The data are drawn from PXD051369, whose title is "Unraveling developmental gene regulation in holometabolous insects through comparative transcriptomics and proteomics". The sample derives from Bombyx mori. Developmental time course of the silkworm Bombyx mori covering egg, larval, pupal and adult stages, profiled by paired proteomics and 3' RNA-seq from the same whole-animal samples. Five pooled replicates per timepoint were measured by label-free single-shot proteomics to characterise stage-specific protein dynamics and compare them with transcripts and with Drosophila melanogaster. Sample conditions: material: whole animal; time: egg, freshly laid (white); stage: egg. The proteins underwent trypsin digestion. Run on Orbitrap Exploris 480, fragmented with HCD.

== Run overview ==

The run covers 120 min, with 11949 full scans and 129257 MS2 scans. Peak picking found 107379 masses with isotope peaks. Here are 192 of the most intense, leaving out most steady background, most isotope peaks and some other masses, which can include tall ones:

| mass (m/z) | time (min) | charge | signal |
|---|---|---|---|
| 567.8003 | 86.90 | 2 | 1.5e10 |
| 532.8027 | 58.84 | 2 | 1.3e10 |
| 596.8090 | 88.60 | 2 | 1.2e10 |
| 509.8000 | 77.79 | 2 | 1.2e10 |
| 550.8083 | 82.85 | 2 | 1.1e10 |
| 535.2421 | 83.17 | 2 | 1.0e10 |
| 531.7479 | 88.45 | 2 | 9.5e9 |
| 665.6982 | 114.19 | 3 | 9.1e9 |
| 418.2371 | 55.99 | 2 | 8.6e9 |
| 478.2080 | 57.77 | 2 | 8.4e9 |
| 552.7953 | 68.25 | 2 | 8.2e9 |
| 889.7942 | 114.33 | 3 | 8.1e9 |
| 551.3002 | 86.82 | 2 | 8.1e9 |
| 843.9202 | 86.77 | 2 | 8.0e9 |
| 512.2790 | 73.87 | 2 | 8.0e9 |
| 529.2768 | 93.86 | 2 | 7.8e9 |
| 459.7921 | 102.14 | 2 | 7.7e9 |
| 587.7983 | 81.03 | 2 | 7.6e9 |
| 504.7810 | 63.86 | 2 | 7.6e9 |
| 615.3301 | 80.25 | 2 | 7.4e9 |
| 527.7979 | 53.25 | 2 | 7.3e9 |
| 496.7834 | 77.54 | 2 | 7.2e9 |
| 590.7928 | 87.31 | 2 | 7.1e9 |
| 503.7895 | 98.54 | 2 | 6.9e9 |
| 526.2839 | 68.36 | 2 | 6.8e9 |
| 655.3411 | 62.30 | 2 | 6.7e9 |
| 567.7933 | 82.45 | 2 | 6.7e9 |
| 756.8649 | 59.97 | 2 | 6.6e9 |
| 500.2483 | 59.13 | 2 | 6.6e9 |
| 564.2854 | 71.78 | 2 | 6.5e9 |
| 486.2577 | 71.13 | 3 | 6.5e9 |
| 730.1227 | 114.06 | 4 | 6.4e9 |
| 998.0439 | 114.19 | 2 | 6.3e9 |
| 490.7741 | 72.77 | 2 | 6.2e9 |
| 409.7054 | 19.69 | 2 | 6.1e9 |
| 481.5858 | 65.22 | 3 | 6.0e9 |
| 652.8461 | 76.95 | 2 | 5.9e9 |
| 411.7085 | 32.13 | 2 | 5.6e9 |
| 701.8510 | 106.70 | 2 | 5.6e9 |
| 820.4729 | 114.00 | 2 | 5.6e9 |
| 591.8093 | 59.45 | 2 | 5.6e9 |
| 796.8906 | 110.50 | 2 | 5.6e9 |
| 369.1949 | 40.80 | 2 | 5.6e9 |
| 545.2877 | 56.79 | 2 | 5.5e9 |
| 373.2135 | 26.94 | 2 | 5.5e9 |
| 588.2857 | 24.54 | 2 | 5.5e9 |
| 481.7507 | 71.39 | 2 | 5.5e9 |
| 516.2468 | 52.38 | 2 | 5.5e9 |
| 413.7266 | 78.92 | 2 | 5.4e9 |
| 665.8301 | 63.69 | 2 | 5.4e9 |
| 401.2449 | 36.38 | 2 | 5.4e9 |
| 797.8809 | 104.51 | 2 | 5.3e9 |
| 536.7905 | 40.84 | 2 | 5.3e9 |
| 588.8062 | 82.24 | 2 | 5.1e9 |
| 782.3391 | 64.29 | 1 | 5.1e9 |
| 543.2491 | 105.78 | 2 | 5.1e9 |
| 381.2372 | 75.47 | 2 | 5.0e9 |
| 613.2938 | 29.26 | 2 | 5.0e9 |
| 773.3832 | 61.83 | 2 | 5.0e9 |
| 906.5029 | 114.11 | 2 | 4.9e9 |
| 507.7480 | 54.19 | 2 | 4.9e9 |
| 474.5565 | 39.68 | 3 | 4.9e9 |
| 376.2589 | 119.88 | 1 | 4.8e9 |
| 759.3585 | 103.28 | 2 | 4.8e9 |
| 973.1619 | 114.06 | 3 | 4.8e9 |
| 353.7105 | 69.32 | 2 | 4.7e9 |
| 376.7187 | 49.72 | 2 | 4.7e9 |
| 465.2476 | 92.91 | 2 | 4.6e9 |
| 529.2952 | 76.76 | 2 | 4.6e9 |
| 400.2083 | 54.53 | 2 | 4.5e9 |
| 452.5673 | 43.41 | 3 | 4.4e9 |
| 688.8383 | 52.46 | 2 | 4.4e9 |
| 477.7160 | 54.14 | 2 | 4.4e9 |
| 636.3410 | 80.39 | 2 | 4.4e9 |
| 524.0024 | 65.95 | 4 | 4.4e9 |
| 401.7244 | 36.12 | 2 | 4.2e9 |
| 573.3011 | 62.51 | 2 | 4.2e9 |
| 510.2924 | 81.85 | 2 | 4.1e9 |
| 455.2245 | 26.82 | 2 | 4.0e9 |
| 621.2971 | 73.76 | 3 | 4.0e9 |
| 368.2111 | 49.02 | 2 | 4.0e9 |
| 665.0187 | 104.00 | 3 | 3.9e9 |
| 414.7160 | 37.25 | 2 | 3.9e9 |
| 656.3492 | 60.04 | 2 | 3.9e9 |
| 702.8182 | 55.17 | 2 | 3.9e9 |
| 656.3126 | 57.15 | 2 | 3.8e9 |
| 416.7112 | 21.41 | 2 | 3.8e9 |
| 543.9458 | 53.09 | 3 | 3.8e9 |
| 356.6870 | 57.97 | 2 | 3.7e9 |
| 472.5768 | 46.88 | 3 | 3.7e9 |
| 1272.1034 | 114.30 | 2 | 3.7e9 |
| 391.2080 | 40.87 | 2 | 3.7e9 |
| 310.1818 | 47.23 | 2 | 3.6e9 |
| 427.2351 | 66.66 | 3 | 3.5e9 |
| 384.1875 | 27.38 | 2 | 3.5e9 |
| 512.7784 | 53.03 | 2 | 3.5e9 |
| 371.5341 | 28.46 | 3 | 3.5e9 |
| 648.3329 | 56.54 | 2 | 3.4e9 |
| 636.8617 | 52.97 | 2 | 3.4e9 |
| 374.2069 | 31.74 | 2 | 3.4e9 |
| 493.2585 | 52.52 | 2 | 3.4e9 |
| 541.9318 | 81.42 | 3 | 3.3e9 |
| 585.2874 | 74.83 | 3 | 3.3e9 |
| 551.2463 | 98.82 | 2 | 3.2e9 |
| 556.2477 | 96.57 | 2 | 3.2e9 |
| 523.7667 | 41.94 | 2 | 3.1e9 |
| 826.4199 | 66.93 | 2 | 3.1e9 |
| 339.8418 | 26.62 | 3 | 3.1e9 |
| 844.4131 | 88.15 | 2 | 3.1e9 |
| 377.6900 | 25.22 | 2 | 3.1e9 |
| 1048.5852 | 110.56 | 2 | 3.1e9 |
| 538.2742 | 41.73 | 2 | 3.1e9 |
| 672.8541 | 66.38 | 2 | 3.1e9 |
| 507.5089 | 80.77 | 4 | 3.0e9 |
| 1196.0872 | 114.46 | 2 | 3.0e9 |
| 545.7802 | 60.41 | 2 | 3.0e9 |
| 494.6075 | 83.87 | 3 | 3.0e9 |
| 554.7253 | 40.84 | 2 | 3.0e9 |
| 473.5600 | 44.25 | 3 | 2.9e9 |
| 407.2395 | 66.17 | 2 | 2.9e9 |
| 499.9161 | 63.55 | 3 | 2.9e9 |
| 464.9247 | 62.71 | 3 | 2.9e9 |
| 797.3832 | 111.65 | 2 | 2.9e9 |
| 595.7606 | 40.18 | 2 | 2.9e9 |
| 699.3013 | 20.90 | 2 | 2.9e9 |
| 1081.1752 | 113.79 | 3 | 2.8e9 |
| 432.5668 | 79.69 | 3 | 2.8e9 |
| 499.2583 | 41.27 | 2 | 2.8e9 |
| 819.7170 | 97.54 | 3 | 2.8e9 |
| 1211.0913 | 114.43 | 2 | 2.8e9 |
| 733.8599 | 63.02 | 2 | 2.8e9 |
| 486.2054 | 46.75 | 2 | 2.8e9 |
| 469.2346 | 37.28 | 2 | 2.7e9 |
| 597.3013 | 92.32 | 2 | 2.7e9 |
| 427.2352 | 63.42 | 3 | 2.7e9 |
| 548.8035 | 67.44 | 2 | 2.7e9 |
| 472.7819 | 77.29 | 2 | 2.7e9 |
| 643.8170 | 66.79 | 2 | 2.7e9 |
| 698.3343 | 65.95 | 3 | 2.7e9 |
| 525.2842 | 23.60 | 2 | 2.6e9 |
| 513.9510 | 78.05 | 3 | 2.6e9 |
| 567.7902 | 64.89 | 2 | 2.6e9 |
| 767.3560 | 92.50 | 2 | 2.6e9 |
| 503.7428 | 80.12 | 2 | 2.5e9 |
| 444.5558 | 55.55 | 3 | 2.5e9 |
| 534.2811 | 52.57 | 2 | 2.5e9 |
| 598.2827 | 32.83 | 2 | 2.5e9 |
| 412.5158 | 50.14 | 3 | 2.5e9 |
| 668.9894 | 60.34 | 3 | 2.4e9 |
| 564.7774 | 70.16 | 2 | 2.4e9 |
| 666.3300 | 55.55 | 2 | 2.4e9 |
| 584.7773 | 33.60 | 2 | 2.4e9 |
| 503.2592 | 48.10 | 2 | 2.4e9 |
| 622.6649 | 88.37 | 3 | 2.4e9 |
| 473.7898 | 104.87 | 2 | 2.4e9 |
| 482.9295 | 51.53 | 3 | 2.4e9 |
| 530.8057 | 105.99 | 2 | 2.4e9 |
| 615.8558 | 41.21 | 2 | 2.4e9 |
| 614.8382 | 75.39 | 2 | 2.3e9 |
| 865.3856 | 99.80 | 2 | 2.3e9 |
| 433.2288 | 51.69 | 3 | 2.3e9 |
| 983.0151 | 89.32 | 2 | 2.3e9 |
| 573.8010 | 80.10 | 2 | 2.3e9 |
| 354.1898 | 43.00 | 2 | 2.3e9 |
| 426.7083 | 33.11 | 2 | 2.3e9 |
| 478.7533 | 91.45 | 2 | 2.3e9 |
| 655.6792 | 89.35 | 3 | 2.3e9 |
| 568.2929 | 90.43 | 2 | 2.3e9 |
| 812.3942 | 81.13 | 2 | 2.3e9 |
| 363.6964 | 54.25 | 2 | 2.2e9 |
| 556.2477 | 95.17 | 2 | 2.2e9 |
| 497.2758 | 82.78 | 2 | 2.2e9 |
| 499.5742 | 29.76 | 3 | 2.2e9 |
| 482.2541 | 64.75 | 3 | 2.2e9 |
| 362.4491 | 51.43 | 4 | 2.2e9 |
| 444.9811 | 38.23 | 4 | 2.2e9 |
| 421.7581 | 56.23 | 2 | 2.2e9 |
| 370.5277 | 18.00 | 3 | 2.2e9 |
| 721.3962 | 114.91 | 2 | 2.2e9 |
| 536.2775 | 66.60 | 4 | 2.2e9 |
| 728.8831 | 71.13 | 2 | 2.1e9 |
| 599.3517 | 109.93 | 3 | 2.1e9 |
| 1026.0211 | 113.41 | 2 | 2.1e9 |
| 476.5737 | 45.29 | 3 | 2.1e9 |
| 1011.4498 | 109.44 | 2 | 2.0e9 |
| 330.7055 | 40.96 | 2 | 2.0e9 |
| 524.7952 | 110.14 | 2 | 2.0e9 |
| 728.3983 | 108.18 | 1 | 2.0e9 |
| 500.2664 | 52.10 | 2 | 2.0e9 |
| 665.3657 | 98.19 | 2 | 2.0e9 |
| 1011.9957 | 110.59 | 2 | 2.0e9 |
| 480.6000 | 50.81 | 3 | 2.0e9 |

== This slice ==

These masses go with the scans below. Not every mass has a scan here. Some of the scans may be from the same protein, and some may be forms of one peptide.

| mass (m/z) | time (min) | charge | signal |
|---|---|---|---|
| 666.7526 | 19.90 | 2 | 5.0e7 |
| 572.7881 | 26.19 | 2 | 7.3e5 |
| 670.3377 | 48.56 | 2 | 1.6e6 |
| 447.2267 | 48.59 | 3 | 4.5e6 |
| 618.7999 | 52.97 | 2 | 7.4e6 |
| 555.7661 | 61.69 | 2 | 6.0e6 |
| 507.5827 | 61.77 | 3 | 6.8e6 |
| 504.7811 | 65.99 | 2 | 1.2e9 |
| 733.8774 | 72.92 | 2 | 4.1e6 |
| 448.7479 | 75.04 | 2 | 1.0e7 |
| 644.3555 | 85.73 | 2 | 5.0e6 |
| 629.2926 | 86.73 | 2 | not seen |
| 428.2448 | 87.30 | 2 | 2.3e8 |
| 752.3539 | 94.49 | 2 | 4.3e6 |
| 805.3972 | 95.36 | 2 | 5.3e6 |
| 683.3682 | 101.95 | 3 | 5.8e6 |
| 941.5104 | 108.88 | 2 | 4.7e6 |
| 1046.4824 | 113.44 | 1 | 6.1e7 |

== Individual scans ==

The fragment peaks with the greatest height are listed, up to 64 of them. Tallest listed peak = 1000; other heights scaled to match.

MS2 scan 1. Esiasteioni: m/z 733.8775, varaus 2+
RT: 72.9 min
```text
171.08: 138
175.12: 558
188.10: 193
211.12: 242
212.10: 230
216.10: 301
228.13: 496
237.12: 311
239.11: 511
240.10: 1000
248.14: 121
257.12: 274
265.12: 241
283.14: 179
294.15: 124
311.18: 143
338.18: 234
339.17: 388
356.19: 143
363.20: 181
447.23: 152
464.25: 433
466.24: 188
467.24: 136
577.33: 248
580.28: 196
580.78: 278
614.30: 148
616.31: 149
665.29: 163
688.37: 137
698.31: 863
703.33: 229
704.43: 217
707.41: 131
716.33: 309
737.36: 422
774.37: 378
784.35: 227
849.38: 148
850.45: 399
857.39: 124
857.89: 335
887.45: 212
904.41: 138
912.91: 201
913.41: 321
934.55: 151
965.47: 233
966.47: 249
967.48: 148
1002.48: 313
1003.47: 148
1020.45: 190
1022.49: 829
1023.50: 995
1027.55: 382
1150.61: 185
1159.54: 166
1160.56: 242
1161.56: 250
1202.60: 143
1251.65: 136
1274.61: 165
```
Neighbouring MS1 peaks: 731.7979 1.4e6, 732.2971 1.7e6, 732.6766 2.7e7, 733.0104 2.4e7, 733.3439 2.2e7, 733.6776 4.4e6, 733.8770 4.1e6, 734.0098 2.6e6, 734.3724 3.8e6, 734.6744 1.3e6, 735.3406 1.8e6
Best match: NTTSENLYNIAVK
Confidence: 0.90
Other candidates: none close
Assignments:
  188.10 a2
  216.10 b2
  707.41 y6
  934.55 y8
  1150.61 y10
  1251.65 y11
Another precursor seems to contribute: QQVQFYENHGDIC[+57.0215]ITTSR/3 at m/z 732.68, with y1 175.12, b2 257.12, b3 356.19, y3 363.20, y4 464.25, y5 577.33, y6 737.36, y7 850.45, y8 965.47, y9 1022.49

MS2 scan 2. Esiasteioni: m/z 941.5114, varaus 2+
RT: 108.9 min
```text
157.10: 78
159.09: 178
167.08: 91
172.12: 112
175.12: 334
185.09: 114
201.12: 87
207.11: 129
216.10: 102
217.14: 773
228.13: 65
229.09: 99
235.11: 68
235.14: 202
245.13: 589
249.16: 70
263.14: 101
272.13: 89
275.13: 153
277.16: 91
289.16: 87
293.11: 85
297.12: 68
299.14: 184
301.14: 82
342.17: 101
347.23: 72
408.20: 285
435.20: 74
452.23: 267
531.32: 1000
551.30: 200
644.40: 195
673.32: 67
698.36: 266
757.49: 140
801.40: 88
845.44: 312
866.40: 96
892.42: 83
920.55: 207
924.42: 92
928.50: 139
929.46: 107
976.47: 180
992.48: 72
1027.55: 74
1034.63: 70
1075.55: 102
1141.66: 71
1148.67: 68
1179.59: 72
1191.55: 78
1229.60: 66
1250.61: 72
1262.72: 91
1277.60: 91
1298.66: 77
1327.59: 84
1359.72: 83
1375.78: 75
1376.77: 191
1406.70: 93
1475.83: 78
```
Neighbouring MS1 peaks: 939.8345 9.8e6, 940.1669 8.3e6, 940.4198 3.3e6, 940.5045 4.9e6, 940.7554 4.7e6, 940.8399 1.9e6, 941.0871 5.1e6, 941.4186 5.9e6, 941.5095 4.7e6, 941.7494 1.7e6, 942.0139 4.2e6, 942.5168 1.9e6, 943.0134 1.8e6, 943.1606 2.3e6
Best match: MIYVNNNLYLLPSSLK
Confidence: 0.99
Other candidates: none close
Assignments:
  217.14 a2
  245.13 b2
  347.23 y3
  408.20 b3
  531.32 y5
  644.40 y6
  757.49 y7
  920.55 y8
  1375.78 y12

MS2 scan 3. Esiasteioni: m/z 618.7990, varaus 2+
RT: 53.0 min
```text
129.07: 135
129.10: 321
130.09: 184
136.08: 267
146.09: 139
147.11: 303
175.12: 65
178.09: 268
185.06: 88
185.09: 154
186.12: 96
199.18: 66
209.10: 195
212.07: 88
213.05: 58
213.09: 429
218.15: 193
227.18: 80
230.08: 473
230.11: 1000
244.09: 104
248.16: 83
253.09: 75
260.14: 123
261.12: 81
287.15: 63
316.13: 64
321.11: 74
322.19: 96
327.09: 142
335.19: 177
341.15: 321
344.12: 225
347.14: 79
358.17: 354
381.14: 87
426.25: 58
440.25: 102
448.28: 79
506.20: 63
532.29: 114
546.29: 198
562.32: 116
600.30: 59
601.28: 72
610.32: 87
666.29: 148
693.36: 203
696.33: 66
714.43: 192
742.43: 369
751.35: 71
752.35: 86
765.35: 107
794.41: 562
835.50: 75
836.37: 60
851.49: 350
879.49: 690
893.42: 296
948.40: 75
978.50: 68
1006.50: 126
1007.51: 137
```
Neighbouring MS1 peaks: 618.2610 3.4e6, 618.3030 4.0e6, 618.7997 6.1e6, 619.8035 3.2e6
Best match: DNNVTMNLSTK
Confidence: 0.99
Other candidates: none close
Assignments:
  129.10 y1-H2O
  130.09 y1-NH3
  147.11 y1
  212.07 b2-H2O
  213.05 b2-NH3
  230.08 b2
  248.16 y2
  316.13 a3
  327.09 b3-NH3
  335.19 y3
  344.12 b3
  347.14 TMN internal
  448.28 y4
  562.32 y5
  693.36 y6
  794.41 y7
  1007.51 y9

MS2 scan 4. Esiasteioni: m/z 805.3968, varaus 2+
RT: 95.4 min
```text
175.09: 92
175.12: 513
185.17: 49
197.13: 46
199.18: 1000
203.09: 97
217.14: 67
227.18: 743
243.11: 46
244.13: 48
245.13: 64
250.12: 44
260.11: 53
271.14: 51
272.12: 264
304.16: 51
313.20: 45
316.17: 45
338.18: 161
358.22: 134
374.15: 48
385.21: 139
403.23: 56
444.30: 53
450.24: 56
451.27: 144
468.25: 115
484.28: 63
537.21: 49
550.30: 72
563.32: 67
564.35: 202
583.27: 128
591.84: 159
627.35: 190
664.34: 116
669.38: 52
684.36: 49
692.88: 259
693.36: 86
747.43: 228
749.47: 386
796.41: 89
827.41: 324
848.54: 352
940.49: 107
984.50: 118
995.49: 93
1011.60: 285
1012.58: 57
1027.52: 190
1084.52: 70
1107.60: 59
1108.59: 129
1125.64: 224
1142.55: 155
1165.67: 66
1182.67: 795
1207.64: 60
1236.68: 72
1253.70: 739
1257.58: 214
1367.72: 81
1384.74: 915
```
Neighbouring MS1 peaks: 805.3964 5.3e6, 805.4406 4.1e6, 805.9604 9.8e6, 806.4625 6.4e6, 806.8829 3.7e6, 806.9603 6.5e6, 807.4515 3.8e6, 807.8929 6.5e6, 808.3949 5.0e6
Best match: [-17.0265]-QLKDDSIYNFVER
Confidence: 0.99
Other candidates: none close
Assignments:
  175.12 y1
  197.13 a2
  304.16 y2
  403.23 y3
  450.24 b4-H2O
  468.25 b4
  550.30 y4
  583.27 b5
  664.34 y5
  827.41 y6
  940.49 y7
  1027.52 y8
  1142.55 y9
  1257.58 y10

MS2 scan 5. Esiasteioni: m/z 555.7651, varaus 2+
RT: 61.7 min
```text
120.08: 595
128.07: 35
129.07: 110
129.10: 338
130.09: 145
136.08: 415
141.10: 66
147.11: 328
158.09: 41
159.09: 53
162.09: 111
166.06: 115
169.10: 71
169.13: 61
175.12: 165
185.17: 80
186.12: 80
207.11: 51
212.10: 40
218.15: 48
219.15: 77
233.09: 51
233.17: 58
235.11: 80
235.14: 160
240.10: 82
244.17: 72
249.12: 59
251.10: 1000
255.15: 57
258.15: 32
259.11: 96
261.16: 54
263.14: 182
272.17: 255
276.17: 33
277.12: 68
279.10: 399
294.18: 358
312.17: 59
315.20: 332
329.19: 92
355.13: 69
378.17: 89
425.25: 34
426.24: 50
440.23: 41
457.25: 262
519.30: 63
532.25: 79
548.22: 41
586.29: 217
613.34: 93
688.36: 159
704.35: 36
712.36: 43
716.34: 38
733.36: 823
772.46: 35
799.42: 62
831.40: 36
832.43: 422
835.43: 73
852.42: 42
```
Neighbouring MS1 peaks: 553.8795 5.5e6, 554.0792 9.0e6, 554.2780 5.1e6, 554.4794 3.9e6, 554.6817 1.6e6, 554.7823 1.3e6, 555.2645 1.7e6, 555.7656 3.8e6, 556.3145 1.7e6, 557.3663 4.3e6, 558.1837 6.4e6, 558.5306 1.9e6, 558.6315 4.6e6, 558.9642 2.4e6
Best match: DYVFEQGPR
Confidence: 0.99
Other candidates: none close
Assignments:
  120.08 imm F
  136.08 imm Y
  158.09 y1-NH3
  175.12 y1
  235.14 YV-CO internal
  249.12 FE-CO internal
  251.10 a2
  255.15 y2-NH3
  259.11 FE-H2O internal
  263.14 YV internal
  272.17 y2
  277.12 FE internal
  279.10 b2
  312.17 y3-NH3
  329.19 y3
  440.23 y4-NH3
  457.25 y4
  586.29 y5
  716.34 y6-NH3
  733.36 y6
  832.43 y7

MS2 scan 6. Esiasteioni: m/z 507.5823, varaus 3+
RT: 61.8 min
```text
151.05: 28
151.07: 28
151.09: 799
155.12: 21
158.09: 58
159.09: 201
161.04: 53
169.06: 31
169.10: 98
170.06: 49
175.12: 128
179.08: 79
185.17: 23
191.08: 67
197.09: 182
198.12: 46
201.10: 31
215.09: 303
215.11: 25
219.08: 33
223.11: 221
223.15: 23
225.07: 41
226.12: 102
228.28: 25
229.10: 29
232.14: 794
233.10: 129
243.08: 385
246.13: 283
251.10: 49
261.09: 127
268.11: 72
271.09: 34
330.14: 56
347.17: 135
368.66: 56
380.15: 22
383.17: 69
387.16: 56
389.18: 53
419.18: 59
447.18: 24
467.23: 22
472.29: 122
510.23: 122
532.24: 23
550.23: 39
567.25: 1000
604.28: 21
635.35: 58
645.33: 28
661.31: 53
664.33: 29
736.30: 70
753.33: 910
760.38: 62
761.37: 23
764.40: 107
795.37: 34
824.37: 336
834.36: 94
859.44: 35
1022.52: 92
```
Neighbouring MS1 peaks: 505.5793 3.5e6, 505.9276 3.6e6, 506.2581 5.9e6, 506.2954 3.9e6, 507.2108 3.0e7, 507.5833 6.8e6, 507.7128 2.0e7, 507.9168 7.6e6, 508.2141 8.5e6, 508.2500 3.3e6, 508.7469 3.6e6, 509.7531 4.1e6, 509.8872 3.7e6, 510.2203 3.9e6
Best match: C[+57.0215]IPQYVVGHYER
Confidence: 0.90
Other candidates: none close
Assignments:
  158.09 y1-NH3
  175.12 y1
  246.13 a2
  467.23 y3
  661.31 y5
  760.38 y6
  761.37 b6
  859.44 y7
  1022.52 y8
Another precursor seems to contribute: SYEYPLSR/2 at m/z 507.75, with b2 251.10, b3 380.15, y4 472.29, y5 635.35, y6 764.40

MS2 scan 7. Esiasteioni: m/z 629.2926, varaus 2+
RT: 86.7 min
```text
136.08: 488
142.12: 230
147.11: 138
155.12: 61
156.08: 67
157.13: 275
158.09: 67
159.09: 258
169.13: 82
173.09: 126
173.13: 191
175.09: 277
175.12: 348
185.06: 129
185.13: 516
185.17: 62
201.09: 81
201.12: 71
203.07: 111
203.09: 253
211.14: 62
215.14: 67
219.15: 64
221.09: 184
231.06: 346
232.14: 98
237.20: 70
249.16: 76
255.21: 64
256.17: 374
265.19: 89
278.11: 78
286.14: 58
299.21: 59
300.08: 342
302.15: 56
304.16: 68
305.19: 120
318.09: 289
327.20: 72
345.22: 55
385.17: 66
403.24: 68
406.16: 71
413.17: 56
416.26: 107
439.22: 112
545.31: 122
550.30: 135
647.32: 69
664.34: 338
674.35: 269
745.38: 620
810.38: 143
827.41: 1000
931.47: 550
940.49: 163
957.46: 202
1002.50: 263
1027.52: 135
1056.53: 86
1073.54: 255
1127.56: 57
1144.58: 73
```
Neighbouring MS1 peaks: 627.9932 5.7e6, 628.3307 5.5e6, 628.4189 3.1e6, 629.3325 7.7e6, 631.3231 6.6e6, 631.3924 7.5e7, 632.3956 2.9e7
Relative to scan 4, the neutral mass is about 352.21 Da lighter. The peaks in common include scan 4's y1, y2, y4, y5, y6, y7 and y8. Moved by the same mass: scan 4's b5 to 231.06 (b2 here).
Best match: DDSIYNFVER
Confidence: 0.99
Other candidates: none close
Assignments:
  136.08 imm Y
  158.09 y1-NH3
  175.12 y1
  203.07 a2
  231.06 b2
  300.08 b3-H2O
  304.16 y2
  318.09 b3
  413.17 b4-H2O
  550.30 y4
  664.34 y5
  810.38 y6-NH3
  827.41 y6
  940.49 y7
  1027.52 y8
Another precursor seems to contribute: LAAAWAEEALGR/2 at m/z 629.33, with b2 185.13, y2 232.14, b3 256.17, b4 327.20, y3 345.22, y4 416.26, y5 545.31, y6 674.35, y7 745.38, y8 931.47, y9 1002.50, y10 1073.54, y11 1144.58

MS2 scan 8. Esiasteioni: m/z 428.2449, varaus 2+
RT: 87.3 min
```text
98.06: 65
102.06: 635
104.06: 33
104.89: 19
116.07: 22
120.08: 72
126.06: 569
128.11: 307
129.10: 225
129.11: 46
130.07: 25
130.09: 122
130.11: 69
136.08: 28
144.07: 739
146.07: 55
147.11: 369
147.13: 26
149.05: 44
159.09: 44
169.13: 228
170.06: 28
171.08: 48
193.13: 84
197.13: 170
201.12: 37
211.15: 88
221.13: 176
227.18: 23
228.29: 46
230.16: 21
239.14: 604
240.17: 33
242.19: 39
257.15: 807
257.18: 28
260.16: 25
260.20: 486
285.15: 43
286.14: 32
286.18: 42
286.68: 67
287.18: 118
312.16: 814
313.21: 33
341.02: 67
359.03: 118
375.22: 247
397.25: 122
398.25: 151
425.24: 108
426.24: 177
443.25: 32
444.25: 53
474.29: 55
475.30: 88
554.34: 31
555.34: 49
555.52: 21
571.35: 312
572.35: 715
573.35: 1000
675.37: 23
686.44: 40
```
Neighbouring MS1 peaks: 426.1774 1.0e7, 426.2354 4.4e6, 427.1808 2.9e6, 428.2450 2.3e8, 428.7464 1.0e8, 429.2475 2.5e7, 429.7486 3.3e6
Best match: unassigned

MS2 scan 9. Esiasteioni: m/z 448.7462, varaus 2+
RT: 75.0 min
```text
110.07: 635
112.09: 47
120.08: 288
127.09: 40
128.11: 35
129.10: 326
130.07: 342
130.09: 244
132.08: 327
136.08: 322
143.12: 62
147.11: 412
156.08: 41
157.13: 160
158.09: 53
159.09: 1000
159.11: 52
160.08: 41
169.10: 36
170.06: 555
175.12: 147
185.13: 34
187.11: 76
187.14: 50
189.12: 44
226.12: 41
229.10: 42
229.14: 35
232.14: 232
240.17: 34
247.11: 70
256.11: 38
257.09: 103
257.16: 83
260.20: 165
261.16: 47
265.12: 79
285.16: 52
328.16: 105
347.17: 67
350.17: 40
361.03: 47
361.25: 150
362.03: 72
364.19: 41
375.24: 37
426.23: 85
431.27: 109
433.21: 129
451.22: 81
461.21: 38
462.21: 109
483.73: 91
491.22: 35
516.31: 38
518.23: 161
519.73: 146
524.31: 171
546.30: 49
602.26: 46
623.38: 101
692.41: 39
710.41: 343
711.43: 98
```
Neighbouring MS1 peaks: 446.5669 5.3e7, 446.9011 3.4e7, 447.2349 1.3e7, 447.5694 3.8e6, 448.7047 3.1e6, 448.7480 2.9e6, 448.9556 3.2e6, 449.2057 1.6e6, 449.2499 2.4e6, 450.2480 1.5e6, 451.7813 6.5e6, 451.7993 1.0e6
Best match: WSVYTIK
Confidence: 0.99
Other candidates: none close
Assignments:
  129.10 y1-H2O
  130.09 y1-NH3
  136.08 imm Y
  147.11 y1
  159.09 imm W
  256.11 b2-H2O
  260.20 y2
  350.17 SVY internal
  361.25 y3
  364.19 VYT internal
  451.22 SVYT internal
  524.31 y4
  623.38 y5
  710.41 y6

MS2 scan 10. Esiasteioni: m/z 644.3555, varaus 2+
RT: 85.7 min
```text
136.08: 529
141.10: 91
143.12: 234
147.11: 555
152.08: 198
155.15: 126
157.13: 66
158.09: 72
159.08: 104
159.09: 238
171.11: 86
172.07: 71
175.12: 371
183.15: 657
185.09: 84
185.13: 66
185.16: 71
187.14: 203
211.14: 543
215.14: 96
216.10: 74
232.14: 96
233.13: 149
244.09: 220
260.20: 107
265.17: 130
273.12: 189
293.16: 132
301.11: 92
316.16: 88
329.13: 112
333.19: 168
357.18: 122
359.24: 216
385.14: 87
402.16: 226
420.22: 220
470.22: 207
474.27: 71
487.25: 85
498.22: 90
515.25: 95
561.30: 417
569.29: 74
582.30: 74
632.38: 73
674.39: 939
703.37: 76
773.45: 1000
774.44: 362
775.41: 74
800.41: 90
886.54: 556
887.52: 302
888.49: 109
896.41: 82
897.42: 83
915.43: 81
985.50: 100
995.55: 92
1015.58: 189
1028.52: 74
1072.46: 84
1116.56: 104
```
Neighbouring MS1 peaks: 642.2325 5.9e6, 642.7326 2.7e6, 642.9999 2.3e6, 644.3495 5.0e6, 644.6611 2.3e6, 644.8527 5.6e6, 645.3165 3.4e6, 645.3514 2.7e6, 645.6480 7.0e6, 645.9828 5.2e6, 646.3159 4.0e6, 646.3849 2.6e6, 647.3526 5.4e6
Best match: TGNELVLSDLAR
Confidence: 0.90
Other candidates: none close
Assignments:
  158.09 y1-NH3
  159.08 b2
  175.12 y1
  273.12 b3
  301.11 GNE internal
  357.18 NEL internal
  359.24 y3
  385.14 b4-NH3
  402.16 b4
  474.27 y4
  487.25 a5
  498.22 b5-NH3
  515.25 b5
  561.30 y5
  674.39 y6
  773.45 y7
  886.54 y8
  1015.58 y9

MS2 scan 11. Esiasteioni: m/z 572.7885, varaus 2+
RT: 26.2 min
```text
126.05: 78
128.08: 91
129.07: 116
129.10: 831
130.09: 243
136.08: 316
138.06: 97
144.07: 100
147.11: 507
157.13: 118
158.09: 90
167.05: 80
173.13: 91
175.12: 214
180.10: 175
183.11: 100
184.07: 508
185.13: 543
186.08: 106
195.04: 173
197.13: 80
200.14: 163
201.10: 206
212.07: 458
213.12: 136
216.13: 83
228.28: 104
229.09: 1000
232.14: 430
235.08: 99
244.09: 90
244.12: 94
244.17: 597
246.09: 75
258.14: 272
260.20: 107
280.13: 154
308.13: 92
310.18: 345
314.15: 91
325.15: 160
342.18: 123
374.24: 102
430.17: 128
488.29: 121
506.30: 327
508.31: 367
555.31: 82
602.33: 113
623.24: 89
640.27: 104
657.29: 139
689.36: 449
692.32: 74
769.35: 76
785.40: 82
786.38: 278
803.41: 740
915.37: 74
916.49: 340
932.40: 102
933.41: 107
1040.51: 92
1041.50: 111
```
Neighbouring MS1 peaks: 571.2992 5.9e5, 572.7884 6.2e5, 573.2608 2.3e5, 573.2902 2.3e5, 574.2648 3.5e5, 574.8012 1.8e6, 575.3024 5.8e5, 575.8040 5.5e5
Best match: NNLNSNNNLK
Confidence: 0.99
Other candidates: none close
Assignments:
  129.10 y1-H2O
  130.09 y1-NH3
  147.11 y1
  201.10 a2
  212.07 b2-NH3
  229.09 b2
  260.20 y2
  325.15 b3-NH3
  342.18 b3
  374.24 y3
  488.29 y4
  602.33 y5
  640.27 b6-NH3
  689.36 y6
  785.40 y7-H2O
  786.38 y7-NH3
  803.41 y7
  916.49 y8

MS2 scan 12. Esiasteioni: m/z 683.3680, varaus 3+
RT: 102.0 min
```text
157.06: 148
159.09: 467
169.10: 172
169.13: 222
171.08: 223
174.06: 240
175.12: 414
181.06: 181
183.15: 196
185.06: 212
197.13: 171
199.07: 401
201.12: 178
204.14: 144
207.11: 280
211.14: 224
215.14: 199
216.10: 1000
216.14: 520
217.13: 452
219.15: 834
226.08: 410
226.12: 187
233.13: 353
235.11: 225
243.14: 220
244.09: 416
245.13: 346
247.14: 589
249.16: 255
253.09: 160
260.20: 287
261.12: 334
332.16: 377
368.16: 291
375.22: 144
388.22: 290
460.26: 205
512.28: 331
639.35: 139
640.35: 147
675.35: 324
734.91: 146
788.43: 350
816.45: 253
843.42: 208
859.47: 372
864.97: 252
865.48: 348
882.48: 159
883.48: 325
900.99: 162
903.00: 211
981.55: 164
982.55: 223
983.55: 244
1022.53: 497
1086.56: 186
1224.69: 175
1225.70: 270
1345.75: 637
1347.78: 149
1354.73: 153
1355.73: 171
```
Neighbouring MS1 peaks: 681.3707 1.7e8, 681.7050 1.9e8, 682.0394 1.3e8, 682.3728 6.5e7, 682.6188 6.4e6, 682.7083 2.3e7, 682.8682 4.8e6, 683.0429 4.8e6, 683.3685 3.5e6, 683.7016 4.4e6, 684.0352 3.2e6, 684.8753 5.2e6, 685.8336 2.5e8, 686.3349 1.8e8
Best match: NEPFSKPLIYALYHDLK
Confidence: 0.99
Other candidates: none close
Assignments:
  216.10 a2
  226.08 b2-H2O
  244.09 b2
  260.20 y2
  332.16 PFS internal
  375.22 y3
  460.26 PFSK internal
  512.28 y4
  675.35 y5
  788.43 y6
  859.47 y7
  903.00 y15^2
  1022.53 y8
  1345.75 y11
  1355.73 b12-H2O

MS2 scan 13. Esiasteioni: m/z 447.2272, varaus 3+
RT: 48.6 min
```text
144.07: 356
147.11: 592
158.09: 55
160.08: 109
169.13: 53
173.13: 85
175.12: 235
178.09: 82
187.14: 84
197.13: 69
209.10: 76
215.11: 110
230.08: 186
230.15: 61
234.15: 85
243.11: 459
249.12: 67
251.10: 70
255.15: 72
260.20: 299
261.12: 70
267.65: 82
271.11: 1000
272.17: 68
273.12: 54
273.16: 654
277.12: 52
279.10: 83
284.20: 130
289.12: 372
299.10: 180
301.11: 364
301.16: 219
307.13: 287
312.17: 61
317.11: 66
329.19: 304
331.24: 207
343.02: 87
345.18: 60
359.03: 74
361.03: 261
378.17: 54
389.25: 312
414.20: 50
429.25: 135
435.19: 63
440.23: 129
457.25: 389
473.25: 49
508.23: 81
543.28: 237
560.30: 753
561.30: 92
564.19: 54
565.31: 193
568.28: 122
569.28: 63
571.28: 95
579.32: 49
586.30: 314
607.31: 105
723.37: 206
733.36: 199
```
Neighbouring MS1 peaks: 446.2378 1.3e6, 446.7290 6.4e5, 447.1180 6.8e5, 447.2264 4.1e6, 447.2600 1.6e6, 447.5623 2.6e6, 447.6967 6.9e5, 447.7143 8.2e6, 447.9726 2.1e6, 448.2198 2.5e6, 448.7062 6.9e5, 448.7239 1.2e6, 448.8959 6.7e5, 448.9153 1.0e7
Compared with scan 5, the neutral mass is about 229.14 Da heavier. The peaks in common include scan 5's y1, y2, y3, y4, y5 and y6.
Best match: TKDYVFEQGPR
Confidence: 0.99
Other candidates: none close
Assignments:
  158.09 y1-NH3
  175.12 y1
  230.15 b2
  255.15 y2-NH3
  272.17 y2
  312.17 y3-NH3
  329.19 y3
  345.18 b3
  440.23 y4-NH3
  457.25 y4
  568.28 y5-H2O
  579.32 a5
  586.30 y5
  607.31 b5
  733.36 y6

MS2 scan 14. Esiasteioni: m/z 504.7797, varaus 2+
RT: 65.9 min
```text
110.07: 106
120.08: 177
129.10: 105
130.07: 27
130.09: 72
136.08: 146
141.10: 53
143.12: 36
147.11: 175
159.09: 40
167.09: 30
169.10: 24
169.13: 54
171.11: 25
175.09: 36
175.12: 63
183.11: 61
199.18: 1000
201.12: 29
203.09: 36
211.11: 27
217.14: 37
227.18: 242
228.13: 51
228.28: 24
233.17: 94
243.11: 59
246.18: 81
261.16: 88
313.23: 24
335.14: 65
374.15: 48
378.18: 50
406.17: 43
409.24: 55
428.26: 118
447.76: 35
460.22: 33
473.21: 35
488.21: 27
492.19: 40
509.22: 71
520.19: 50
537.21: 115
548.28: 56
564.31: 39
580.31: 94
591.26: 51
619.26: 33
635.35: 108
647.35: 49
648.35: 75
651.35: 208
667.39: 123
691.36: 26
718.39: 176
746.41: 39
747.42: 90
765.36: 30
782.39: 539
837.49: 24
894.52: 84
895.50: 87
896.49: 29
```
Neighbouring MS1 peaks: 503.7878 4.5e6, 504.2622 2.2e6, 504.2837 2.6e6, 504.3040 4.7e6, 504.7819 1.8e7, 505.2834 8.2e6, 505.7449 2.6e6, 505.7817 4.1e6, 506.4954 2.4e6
Best match: unassigned

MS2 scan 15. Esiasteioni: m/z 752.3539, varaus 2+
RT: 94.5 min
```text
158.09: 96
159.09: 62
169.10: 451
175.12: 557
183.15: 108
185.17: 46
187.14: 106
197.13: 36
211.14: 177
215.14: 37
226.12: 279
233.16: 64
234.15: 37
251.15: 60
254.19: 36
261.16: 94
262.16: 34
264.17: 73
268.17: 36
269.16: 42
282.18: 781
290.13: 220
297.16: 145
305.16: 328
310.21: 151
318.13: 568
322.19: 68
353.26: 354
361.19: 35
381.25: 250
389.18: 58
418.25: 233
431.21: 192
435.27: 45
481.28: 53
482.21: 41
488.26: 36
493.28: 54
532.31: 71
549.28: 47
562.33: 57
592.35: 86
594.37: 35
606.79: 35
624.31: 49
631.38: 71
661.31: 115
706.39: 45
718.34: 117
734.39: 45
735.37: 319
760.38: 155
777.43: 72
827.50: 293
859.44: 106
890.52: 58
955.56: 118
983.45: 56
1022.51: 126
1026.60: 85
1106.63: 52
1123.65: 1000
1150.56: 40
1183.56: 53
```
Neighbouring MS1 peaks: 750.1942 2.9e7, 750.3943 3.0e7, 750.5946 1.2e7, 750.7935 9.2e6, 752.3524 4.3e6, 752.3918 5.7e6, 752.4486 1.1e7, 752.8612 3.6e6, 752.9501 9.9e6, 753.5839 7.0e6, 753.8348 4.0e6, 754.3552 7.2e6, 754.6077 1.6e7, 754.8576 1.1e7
Best match: C[+39.9949]IPQYVVGHYER
Confidence: 0.40
Other candidates: anything else [0.60]
Assignments:
  158.09 y1-NH3
  175.12 y1
  482.21 b4
  624.31 y10^2
  661.31 y5
  760.38 y6
  859.44 y7
  1022.51 y8
  1150.56 y9

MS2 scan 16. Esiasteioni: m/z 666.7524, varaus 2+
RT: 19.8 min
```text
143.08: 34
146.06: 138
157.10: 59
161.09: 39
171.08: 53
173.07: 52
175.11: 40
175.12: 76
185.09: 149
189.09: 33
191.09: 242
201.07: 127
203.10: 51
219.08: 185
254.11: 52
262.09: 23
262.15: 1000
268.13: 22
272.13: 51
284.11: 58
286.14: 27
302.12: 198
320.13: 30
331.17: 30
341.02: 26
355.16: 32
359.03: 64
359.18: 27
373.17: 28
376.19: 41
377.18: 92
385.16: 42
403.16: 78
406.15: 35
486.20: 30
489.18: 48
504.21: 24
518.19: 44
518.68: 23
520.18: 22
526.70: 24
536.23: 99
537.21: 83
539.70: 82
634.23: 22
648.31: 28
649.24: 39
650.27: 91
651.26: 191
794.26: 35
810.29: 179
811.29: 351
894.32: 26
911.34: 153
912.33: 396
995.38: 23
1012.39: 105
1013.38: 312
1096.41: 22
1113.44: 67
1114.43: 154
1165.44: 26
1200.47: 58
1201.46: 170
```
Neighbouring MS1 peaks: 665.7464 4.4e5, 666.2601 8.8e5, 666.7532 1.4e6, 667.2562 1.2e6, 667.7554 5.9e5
Best match: no peptide assigned
Some peaks fit a peptide that may have been co-isolated: MSTTTC[+57.0215]NC[+57.0215]NSR/2 at m/z 666.26, with y1 175.12, b2 219.08, y2 262.15, b3 320.13, y3 376.19, y4 536.23, y5 650.27, y6 810.29, y8 1012.39, y9 1113.44, y10 1200.47

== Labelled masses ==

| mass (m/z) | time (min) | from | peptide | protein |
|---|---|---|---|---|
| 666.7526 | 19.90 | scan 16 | not assigned | - |
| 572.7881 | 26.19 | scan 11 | NNLNSNNNLK | Protoporphyrinogen oxidase (A0A8R2QV27) |
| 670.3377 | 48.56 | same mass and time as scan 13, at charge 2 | TKDYVFEQGPR | Protoporphyrinogen oxidase (A0A8R2QV27) |
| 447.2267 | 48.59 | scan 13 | TKDYVFEQGPR | Protoporphyrinogen oxidase (A0A8R2QV27) |
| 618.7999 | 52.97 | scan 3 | DNNVTMNLSTK | Protoporphyrinogen oxidase (A0A8R2QV27) |
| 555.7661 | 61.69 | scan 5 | DYVFEQGPR | Protoporphyrinogen oxidase (A0A8R2QV27) |
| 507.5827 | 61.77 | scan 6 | C[+57.0215]IPQYVVGHYER | Protoporphyrinogen oxidase (A0A8R2QV27) |
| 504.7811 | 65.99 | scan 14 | not assigned | - |
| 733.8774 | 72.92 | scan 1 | NTTSENLYNIAVK | Protoporphyrinogen oxidase (A0A8R2QV27) |
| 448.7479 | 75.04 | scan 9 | WSVYTIK | Protoporphyrinogen oxidase (A0A8R2QV27) |
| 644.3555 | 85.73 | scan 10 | TGNELVLSDLAR | Protoporphyrinogen oxidase (A0A8R2QV27) |
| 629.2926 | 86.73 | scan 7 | DDSIYNFVER | Protoporphyrinogen oxidase (A0A8R2QV27) |
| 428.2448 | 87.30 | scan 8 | not assigned | - |
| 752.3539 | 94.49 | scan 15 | C[+39.9949]IPQYVVGHYER (only a guess) | Protoporphyrinogen oxidase (A0A8R2QV27), if the peptide is right |
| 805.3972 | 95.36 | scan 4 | [-17.0265]-QLKDDSIYNFVER | Protoporphyrinogen oxidase (A0A8R2QV27) |
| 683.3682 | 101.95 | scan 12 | NEPFSKPLIYALYHDLK | Protoporphyrinogen oxidase (A0A8R2QV27) |
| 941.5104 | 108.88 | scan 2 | MIYVNNNLYLLPSSLK | Protoporphyrinogen oxidase (A0A8R2QV27) |
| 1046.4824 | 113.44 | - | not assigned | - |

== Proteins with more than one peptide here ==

- Scans 1, 2, 3, 4, 5, 6, 7, 9, 10, 11, 12 and 13: 12 peptides of Protoporphyrinogen oxidase (A0A8R2QV27). These scans cover residues 21-30, 49-59, 98-113, 119-135, 140-152, 210-221, 228-234, 250-260, 383-395 and 418-429 of its 455 residues. Scan 15 may belong here too.